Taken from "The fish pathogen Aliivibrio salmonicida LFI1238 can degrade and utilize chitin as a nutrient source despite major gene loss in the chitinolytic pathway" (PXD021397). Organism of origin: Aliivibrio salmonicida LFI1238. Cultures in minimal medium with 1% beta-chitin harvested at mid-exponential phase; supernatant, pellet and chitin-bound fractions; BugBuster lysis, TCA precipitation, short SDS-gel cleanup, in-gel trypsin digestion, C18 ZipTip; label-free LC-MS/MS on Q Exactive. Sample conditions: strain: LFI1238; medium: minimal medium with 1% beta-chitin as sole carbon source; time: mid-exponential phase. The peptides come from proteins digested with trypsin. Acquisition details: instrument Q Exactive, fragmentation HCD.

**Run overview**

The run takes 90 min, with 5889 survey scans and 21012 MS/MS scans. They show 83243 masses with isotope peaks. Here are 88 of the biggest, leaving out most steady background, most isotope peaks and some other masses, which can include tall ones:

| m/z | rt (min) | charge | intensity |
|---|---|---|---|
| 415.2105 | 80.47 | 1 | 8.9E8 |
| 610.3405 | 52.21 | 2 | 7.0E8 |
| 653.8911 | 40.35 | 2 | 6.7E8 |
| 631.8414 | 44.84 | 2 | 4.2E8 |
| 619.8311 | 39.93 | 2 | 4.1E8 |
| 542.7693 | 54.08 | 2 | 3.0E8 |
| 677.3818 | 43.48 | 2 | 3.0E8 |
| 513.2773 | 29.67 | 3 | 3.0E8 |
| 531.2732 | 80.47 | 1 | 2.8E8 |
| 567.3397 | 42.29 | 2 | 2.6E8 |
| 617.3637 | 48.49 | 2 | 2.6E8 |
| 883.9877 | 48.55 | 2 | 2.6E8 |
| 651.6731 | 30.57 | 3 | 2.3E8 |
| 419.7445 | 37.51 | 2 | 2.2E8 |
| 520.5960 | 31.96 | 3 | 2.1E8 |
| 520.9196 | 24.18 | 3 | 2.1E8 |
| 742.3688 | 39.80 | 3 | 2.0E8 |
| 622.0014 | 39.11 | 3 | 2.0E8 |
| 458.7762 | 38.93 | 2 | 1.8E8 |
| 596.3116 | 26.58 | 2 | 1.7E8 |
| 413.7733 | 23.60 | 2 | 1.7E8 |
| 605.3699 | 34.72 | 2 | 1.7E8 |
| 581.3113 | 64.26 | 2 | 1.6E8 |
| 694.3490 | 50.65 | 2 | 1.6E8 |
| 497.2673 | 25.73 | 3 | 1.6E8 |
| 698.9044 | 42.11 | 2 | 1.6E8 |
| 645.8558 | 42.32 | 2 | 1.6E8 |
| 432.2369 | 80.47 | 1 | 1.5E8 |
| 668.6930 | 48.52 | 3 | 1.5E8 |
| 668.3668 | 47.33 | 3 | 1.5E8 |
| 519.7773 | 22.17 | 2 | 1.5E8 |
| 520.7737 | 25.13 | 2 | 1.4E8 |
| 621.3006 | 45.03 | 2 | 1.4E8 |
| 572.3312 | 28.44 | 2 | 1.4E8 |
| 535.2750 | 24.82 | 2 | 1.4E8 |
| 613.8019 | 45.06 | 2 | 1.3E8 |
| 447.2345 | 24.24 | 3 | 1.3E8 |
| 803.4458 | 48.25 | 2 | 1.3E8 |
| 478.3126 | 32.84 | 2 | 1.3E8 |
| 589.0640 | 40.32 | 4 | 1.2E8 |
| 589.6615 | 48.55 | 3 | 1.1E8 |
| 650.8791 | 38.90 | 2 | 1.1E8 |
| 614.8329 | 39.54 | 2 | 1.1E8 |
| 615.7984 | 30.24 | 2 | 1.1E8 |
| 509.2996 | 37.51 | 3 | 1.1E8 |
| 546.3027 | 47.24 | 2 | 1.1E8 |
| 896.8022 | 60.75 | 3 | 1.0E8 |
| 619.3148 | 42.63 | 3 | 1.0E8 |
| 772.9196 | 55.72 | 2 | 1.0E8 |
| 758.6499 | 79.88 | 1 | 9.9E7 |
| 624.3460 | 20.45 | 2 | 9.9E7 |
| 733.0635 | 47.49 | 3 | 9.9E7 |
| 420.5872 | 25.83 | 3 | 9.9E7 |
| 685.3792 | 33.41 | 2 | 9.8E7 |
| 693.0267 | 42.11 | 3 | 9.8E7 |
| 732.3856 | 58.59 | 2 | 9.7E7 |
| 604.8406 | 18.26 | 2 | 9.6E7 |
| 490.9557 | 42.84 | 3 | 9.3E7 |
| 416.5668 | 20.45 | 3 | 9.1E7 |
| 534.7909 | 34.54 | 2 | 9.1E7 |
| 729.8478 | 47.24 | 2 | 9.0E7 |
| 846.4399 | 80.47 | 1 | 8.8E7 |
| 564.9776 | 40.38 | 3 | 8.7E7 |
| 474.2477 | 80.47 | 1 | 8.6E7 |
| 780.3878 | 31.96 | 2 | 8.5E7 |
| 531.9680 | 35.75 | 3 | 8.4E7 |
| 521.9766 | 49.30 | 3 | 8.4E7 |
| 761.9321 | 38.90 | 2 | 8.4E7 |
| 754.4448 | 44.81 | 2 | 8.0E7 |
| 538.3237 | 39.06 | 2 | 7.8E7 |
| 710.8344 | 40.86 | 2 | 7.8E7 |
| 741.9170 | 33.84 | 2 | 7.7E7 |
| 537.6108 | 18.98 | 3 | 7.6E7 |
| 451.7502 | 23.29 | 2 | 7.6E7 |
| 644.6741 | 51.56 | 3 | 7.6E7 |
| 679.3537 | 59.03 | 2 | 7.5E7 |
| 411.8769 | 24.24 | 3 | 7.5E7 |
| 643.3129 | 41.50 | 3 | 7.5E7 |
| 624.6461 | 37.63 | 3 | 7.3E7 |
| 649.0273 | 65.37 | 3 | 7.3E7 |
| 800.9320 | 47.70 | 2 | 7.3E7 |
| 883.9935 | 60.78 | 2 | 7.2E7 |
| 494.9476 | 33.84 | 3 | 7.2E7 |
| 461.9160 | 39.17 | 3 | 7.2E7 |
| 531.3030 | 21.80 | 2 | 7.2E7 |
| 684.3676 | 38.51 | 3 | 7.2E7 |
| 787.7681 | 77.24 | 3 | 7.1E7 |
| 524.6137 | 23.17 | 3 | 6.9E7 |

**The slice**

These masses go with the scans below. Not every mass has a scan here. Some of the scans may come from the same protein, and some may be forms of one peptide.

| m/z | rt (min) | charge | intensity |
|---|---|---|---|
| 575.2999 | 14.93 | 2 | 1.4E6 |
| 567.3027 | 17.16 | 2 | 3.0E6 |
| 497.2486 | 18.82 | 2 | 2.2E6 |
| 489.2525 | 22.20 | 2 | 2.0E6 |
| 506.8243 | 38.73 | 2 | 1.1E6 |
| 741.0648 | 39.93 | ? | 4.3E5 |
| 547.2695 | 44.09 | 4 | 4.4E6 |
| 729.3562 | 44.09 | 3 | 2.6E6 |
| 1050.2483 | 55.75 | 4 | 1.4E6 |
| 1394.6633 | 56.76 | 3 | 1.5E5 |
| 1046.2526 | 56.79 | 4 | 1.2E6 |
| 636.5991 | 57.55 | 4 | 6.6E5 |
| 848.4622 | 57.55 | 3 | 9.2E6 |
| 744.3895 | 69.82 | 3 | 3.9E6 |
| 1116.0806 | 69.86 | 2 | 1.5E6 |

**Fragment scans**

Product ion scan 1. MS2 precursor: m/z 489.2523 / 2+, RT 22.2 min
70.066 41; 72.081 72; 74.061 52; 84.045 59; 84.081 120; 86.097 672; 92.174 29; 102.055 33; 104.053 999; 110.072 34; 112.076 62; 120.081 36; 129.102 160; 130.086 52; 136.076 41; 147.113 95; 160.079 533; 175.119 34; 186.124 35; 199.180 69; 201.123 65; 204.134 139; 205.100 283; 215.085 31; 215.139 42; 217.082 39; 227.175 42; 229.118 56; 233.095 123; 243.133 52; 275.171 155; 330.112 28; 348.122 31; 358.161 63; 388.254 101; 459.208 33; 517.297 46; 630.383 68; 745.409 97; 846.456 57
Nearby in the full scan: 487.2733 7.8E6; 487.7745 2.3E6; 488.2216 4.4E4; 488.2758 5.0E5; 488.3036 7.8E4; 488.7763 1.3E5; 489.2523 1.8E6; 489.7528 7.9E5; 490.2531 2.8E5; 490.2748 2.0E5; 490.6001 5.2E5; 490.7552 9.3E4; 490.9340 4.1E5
First choice: MTDLELAGK
Chance of being right: 99%
Other contenders: none found
Source protein: Phosphoglycerate kinase (pgk, B6EMW2)
Labelled peaks: imm(T) 74.061, imm(E-H2O) 84.045, imm(K-NH3) 84.081, imm(L/I) 86.097, imm(E) 102.055, imm(M) 104.053, y1-H2O 129.102, y1-NH3 130.086, y1 147.113, y2-H2O 186.124, DL-CO internal 201.123, y2 204.134, a2 205.100, b2-H2O 215.085, LE-CO internal 215.139, TD internal 217.082, DL internal 229.118, b2 233.095, LE internal 243.133, y3 275.171, b3-H2O 330.112, b3 348.122, DLE internal 358.161, y4 388.254, TDLE internal 459.208, y5 517.297, y6 630.383, y7 745.409, y8 846.456

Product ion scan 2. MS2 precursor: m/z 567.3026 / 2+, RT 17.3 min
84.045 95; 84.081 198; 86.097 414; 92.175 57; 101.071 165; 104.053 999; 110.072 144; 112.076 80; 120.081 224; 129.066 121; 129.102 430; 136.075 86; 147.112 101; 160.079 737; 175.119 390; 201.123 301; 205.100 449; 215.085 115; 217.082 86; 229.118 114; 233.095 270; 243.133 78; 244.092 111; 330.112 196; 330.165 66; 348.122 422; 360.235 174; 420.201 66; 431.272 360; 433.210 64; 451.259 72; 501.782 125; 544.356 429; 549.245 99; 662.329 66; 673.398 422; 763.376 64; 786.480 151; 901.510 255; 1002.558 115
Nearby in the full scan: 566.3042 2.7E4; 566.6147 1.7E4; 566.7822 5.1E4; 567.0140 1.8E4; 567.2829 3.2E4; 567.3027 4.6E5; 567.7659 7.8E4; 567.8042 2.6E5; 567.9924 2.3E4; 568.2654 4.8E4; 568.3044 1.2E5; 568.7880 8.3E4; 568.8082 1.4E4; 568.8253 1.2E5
Compared with scan 1, this peptide measures about 156.10 Da heavier. Shared peaks include that scan's b2 and b3. Moved by the same mass: scan 1's y2 to 360.235 (y3 here), y3 to 431.272 (y4 here), y4 to 544.356 (y5 here), y5 to 673.398 (y6 here), y6 to 786.480 (y7 here).
First choice: MTDLELAGKR
Chance of being right: 99%
Other contenders: none found
Source protein: Phosphoglycerate kinase (pgk, B6EMW2)
Labelled peaks: imm(E-H2O) 84.045, imm(K-NH3) 84.081, imm(L/I) 86.097, imm(M) 104.053, y1 175.119, DL-CO internal 201.123, a2 205.100, b2-H2O 215.085, TD internal 217.082, DL internal 229.118, b2 233.095, LE internal 243.133, b3-H2O 330.112, TDL internal 330.165, b3 348.122, y3 360.235, y4 431.272, y8++ 451.259, y9++ 501.782, y5 544.356, y6 673.398, y7 786.480, y8 901.510, y9 1002.558
Likely interfering peptide: GADQTLEMGGR (2+), giving b2 129.066, b3 244.092, y4 420.201, y5 549.245, y6 662.329, y7 763.376

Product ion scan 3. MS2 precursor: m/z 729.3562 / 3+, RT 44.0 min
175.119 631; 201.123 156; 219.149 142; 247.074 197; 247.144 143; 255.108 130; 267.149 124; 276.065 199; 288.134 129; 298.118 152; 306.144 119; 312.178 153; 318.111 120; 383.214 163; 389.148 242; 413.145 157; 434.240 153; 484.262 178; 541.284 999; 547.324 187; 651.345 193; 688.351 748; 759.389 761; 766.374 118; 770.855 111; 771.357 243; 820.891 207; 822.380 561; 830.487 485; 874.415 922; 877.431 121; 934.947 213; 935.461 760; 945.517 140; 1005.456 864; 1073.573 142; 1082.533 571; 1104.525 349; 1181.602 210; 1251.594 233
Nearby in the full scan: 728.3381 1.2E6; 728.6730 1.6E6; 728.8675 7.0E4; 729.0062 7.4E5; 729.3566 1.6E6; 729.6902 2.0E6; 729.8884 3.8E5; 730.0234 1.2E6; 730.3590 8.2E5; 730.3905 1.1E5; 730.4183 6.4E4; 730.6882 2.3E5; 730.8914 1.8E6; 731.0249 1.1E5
First choice: KYAALC[Carbamidomethyl]DIFVMDAFGTAHR
Chance of being right: 99%
Other contenders: none found
Source protein: Phosphoglycerate kinase (pgk, B6EMW2)
Labelled peaks: y1 175.119, FV-CO internal 219.149, MD internal 247.074, FV internal 247.144, C[Carbamidomethyl]D internal 276.065, YAA internal 306.144, y2 312.178, MDA internal 318.111, y3 383.214, LC[Carbamidomethyl]D internal 389.148, b4 434.240, y4 484.262, y5 541.284, b5 547.324, y6 688.351, y7 759.389, b7 822.380, y8 874.415, b8 935.461, y9 1005.456, b9 1082.533, y10 1104.525, b10 1181.602, y11 1251.594

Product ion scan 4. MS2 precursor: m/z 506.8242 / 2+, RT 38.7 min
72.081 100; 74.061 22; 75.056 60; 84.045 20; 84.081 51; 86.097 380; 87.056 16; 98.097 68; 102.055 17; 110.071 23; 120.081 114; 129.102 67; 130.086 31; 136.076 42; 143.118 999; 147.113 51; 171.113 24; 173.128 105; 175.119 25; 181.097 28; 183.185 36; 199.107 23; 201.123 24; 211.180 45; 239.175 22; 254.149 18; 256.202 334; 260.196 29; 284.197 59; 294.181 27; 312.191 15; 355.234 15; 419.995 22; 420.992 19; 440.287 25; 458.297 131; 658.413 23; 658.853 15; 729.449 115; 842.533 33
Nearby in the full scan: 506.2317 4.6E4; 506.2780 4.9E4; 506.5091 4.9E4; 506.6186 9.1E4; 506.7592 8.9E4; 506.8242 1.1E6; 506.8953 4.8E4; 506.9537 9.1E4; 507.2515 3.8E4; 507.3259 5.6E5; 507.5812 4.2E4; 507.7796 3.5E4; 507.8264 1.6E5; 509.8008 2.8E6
First choice: [Carbamidomethyl]-ILASLPTIK
Chance of being right: 90%
Other contenders: none found
Source protein: Phosphoglycerate kinase (pgk, B6EMW2)
Labelled peaks: imm(T) 74.061, imm(K-NH3) 84.081, imm(L/I) 86.097, y1-H2O 129.102, y1-NH3 130.086, a1 143.118, y1 147.113, b1 171.113, SL-CO internal 173.128, PT-H2O internal 181.097, PT internal 199.107, SL internal 201.123, a2 256.202, y2 260.196, b2 284.197, LPT-H2O internal 294.181, LPT internal 312.191, b3 355.234, y4-H2O 440.287, y4 458.297, y6 658.413, y7 729.449, y8 842.533

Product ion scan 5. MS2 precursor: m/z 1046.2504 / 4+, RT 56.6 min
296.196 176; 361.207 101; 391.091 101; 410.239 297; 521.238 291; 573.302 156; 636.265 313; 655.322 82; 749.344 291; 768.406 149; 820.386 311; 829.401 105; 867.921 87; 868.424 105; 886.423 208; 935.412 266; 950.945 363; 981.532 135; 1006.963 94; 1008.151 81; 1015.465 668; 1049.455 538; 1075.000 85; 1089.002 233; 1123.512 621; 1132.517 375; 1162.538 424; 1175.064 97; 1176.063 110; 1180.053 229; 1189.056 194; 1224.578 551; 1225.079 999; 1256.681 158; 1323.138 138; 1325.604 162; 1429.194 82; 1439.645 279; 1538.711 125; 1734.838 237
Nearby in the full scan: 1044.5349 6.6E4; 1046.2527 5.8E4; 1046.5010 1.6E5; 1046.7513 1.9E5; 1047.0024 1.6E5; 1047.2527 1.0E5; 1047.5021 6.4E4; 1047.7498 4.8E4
First choice: VMVTSHLGRPTEGEYNEEFSLAPVVNYLNDALDC[Carbamidomethyl]DVK
Chance of being right: 99%
Other contenders: none found
Source protein: Phosphoglycerate kinase (pgk, B6EMW2)
Labelled peaks: PVV internal 296.196, y3 361.207, DC[Carbamidomethyl]D internal 391.091, PVVN internal 410.239, y4 521.238, PVVNY internal 573.302, y5 636.265, b6 655.322, y6 749.344, b7 768.406, y7 820.386, b15++ 829.401, y15++ 867.921, y15++ isotope 868.424, b16++ 886.423, y8 935.412, b17++ 950.945, b9 981.532, b18++ 1015.465, y9 1049.455, b19++ 1089.002, b20-H2O++ 1123.512, b20++ 1132.517, y10 1162.538, b21-H2O++ 1180.053, b21++ 1189.056, b22++ 1224.578, b22++ isotope 1225.079, y11 1325.604, b26++ 1429.194, y12 1439.645, y13 1538.711, y15 1734.838

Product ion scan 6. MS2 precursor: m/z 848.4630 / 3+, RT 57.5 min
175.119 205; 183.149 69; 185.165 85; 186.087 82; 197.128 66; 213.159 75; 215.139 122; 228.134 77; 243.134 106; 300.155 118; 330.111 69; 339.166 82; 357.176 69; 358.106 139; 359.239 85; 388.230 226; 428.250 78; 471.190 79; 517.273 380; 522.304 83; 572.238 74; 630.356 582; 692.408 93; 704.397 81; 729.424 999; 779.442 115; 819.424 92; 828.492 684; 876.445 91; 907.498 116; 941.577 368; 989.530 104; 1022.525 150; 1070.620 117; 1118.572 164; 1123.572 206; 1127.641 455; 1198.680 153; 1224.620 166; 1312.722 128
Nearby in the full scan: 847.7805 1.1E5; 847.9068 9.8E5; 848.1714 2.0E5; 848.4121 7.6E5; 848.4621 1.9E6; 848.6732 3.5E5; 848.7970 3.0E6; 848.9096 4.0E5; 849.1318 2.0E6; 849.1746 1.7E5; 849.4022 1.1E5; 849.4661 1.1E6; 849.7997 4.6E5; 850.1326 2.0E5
First choice: LAKDYLDGLELNAGELVVLENVR
Chance of being right: 99%
Other contenders: none found
Source protein: Phosphoglycerate kinase (pgk, B6EMW2)
Labelled peaks: y1 175.119, LV-CO internal 185.165, NA internal 186.087, LV internal 213.159, LE-CO internal 215.139, LN internal 228.134, LE internal 243.134, GLE internal 300.155, ELN-H2O internal 339.166, ELN internal 357.176, y3 388.230, b4 428.250, y4 517.273, y5 630.356, b6 704.397, y6 729.424, b7 819.424, y7 828.492, b8 876.445, y8 941.577, b9 989.530, y9 1070.620, b10 1118.572, y10 1127.641, y11 1198.680, y12 1312.722

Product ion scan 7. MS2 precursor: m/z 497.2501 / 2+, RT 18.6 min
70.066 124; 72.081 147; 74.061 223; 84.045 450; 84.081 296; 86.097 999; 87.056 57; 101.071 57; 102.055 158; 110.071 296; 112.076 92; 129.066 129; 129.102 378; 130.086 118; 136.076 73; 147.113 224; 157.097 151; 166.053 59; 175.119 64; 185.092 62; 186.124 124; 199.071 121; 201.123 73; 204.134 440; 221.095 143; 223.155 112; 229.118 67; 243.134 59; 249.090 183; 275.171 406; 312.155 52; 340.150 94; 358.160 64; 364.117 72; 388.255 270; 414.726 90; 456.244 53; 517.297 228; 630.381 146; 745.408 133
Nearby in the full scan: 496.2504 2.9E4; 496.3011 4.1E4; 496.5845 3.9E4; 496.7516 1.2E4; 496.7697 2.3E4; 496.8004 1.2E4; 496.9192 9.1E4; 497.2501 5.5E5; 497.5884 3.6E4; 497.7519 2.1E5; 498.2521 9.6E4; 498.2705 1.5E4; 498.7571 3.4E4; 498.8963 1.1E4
Relative to scan 1, this peptide measures about 16.00 Da heavier. Shared peaks include that scan's y1, y2, y3, y4, y5, y6 and y7. Moved by the same mass: scan 1's b2 to 249.090, b3 to 364.117.
First choice: M[Oxidation]TDLELAGK
Chance of being right: 99%
Other contenders: none found
Source protein: Phosphoglycerate kinase (pgk, B6EMW2)
Labelled peaks: imm(T) 74.061, imm(E-H2O) 84.045, imm(K-NH3) 84.081, imm(L/I) 86.097, AG-CO internal 101.071, imm(E) 102.055, AG internal 129.066, y1-H2O 129.102, y1-NH3 130.086, y1 147.113, b2-CH4SO 185.092, y2-H2O 186.124, DL-CO internal 201.123, y2 204.134, a2 221.095, DL internal 229.118, LE internal 243.134, b2 249.090, y3 275.171, DLE-H2O internal 340.150, DLE internal 358.160, b3 364.117, y4 388.255, y8-H2O++ 414.726, y5 517.297, y6 630.381, y7 745.408

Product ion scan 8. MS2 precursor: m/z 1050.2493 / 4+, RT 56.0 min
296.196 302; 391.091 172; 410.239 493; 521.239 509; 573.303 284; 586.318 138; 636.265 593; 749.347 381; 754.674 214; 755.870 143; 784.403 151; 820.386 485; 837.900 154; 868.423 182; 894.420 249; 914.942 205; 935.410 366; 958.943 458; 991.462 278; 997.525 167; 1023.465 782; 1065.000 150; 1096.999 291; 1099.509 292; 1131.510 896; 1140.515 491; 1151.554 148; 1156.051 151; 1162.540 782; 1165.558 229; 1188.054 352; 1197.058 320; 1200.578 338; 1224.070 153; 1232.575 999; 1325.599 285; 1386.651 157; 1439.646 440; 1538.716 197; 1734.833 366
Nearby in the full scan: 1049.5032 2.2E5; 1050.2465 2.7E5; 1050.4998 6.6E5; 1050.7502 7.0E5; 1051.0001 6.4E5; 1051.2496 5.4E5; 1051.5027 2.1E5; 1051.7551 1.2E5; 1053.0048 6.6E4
Against scan 5, the neutral mass is about 16.00 Da heavier. The peaks in common include scan 5's y6, y7, y8, y10, y11, y12, y13 and y15. Shifted by that mass, divided by the ion's charge: that scan's b7 to 784.403, b9 to 997.525, b16++ to 894.420, b17++ to 958.943, b18++ to 1023.465.
First choice: VM[Oxidation]VTSHLGRPTEGEYNEEFSLAPVVNYLNDALDC[Carbamidomethyl]DVK
Chance of being right: 99%
Other contenders: none found
Source protein: Phosphoglycerate kinase (pgk, B6EMW2)
Labelled peaks: PVV internal 296.196, DC[Carbamidomethyl]D internal 391.091, PVVN internal 410.239, y4 521.239, PVVNY internal 573.303, y5 636.265, y6 749.347, b14++ 755.870, b7 784.403, y7 820.386, b16++ 894.420, y8 935.410, b17++ 958.943, b9 997.525, b18++ 1023.465, b19++ 1096.999, b20-H2O++ 1131.510, b20++ 1140.515, y10 1162.540, b21-H2O++ 1188.054, b21++ 1197.058, b22-NH3++ 1224.070, b22++ 1232.575, y11 1325.599, y12 1439.646, y13 1538.716, y15 1734.833

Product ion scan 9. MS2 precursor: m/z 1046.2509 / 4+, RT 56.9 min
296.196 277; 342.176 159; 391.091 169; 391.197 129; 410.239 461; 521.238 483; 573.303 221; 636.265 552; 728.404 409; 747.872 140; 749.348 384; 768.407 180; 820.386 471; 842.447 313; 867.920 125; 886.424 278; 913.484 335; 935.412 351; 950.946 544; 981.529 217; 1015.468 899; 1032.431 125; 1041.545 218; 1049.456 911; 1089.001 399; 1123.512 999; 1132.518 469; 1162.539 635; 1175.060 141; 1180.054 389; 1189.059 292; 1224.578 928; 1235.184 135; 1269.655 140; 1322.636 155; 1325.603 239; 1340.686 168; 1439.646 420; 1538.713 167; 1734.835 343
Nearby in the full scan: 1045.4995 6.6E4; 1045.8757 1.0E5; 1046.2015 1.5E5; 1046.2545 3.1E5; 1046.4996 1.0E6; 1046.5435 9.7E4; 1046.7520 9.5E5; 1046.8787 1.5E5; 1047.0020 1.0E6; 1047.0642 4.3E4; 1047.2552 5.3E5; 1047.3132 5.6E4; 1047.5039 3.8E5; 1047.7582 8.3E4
The same precursor as scan 5 and at about the same time. Shared peaks include scan 5's y8, y9, y10, y11, y12, y13, y15 and y15++.
First choice: VMVTSHLGRPTEGEYNEEFSLAPVVNYLNDALDC[Carbamidomethyl]DVK
Chance of being right: 99%
Other contenders: none found
Source protein: Phosphoglycerate kinase (pgk, B6EMW2)
Labelled peaks: PVV internal 296.196, DC[Carbamidomethyl]D internal 391.091, NYL internal 391.197, PVVN internal 410.239, y4 521.238, PVVNY internal 573.303, y5 636.265, b14++ 747.872, y6 749.348, b7 768.407, y7 820.386, y15++ 867.920, b16++ 886.424, y8 935.412, b17++ 950.946, b9 981.529, b18++ 1015.468, y9-NH3 1032.431, y9 1049.456, b19++ 1089.001, b20-H2O++ 1123.512, b20++ 1132.518, y10 1162.539, b21-H2O++ 1180.054, b21++ 1189.059, b22++ 1224.578, b24++ 1322.636, y11 1325.603, y12 1439.646, y13 1538.713, y15 1734.835

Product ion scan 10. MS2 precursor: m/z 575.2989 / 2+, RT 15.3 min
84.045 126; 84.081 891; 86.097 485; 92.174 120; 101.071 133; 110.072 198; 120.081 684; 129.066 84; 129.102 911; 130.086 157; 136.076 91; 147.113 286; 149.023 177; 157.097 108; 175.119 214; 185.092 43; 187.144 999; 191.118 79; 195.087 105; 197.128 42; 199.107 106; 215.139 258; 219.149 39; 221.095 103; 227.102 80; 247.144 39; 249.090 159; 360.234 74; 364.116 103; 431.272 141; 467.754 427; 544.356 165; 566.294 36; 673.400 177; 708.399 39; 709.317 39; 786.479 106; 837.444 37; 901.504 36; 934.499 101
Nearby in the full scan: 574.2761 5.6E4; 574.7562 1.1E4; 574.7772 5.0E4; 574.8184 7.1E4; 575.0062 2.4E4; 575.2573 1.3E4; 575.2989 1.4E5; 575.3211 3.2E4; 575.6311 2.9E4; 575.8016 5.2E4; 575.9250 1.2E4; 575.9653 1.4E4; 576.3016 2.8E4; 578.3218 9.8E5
Compared with scan 2, this peptide measures about 15.99 Da heavier. Recurring here: scan 2's y1, y3, y4, y5, y6, y7 and y8. Moved by the same mass: scan 2's b2 to 249.090, b3 to 364.116.
First choice: M[Oxidation]TDLELAGKR
Chance of being right: 99%
Other contenders: none found
Source protein: Phosphoglycerate kinase (pgk, B6EMW2)
Labelled peaks: imm(E-H2O) 84.045, imm(K-NH3) 84.081, imm(L/I) 86.097, y1 175.119, b2-CH4SO 185.092, a2 221.095, b2 249.090, y3 360.234, b3 364.116, y4 431.272, y5 544.356, precursor-H2O++ 566.294, y6 673.400, y7 786.479, y8 901.504

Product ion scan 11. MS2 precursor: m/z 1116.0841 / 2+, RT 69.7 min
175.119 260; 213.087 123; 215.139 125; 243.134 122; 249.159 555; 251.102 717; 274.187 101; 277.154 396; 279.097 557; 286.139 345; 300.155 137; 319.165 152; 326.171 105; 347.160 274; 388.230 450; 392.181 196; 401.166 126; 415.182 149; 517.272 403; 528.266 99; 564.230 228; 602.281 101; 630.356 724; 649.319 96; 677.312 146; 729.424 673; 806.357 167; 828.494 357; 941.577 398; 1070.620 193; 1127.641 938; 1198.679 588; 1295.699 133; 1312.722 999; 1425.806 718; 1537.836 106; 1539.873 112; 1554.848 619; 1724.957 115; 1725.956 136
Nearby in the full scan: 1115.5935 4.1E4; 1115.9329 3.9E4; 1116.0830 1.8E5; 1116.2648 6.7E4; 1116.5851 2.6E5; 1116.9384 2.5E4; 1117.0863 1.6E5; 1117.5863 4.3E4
Relative to scan 6, the neutral mass is about 312.21 Da lighter. Recurring here: scan 6's y5, y6, y7, y8, y9, y10, y11 and y12. Shifted by that mass: scan 6's b6 to 392.181 (b3 here), b8 to 564.230 (b5 here), b9 to 677.312 (b6 here), b10 to 806.357 (b7 here).
First choice: DYLDGLELNAGELVVLENVR
Chance of being right: 99%
Other contenders: none found
Source protein: Phosphoglycerate kinase (pgk, B6EMW2)
Labelled peaks: y1 175.119, LE-CO internal 215.139, LE internal 243.134, YL-CO internal 249.159, a2 251.102, y2 274.187, YL internal 277.154, b2 279.097, LDG internal 286.139, GLE internal 300.155, y3 388.230, b3 392.181, DGLE internal 415.182, y4 517.272, b5 564.230, y5 630.356, a6 649.319, b6 677.312, y6 729.424, b7 806.357, y7 828.494, y8 941.577, y9 1070.620, y10 1127.641, y11 1198.679, y12-NH3 1295.699, y12 1312.722, y13 1425.806, y14 1554.848, y16 1724.957, y16 isotope 1725.956

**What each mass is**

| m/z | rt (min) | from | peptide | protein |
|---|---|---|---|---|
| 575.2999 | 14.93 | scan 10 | M[Oxidation]TDLELAGKR | pgk |
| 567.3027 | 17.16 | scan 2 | MTDLELAGKR | pgk |
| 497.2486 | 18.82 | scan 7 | M[Oxidation]TDLELAGK | pgk |
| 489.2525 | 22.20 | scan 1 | MTDLELAGK | pgk |
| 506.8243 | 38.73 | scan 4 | [Carbamidomethyl]-ILASLPTIK | pgk |
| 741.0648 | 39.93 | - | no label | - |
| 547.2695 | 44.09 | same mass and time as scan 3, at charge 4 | KYAALC[Carbamidomethyl]DIFVMDAFGTAHR | pgk |
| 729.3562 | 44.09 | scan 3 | KYAALC[Carbamidomethyl]DIFVMDAFGTAHR | pgk |
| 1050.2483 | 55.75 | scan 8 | VM[Oxidation]VTSHLGRPTEGEYNEEFSLAPVVNYLNDALDC[Carbamidomethyl]DVK | pgk |
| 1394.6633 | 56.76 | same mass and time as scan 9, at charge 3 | VMVTSHLGRPTEGEYNEEFSLAPVVNYLNDALDC[Carbamidomethyl]DVK | pgk |
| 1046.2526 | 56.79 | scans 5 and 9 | VMVTSHLGRPTEGEYNEEFSLAPVVNYLNDALDC[Carbamidomethyl]DVK | pgk |
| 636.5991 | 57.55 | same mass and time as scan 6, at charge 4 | LAKDYLDGLELNAGELVVLENVR | pgk |
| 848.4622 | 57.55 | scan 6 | LAKDYLDGLELNAGELVVLENVR | pgk |
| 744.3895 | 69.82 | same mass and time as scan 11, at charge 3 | DYLDGLELNAGELVVLENVR | pgk |
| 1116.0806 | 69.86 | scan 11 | DYLDGLELNAGELVVLENVR | pgk |

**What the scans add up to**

- Scans 1, 2, 3, 4, 5, 6, 7, 8, 9, 10 and 11: 7 peptides of Phosphoglycerate kinase (pgk, B6EMW2). These scans cover residues 6-15, 37-45, 54-113 and 128-146 of its 387 residues.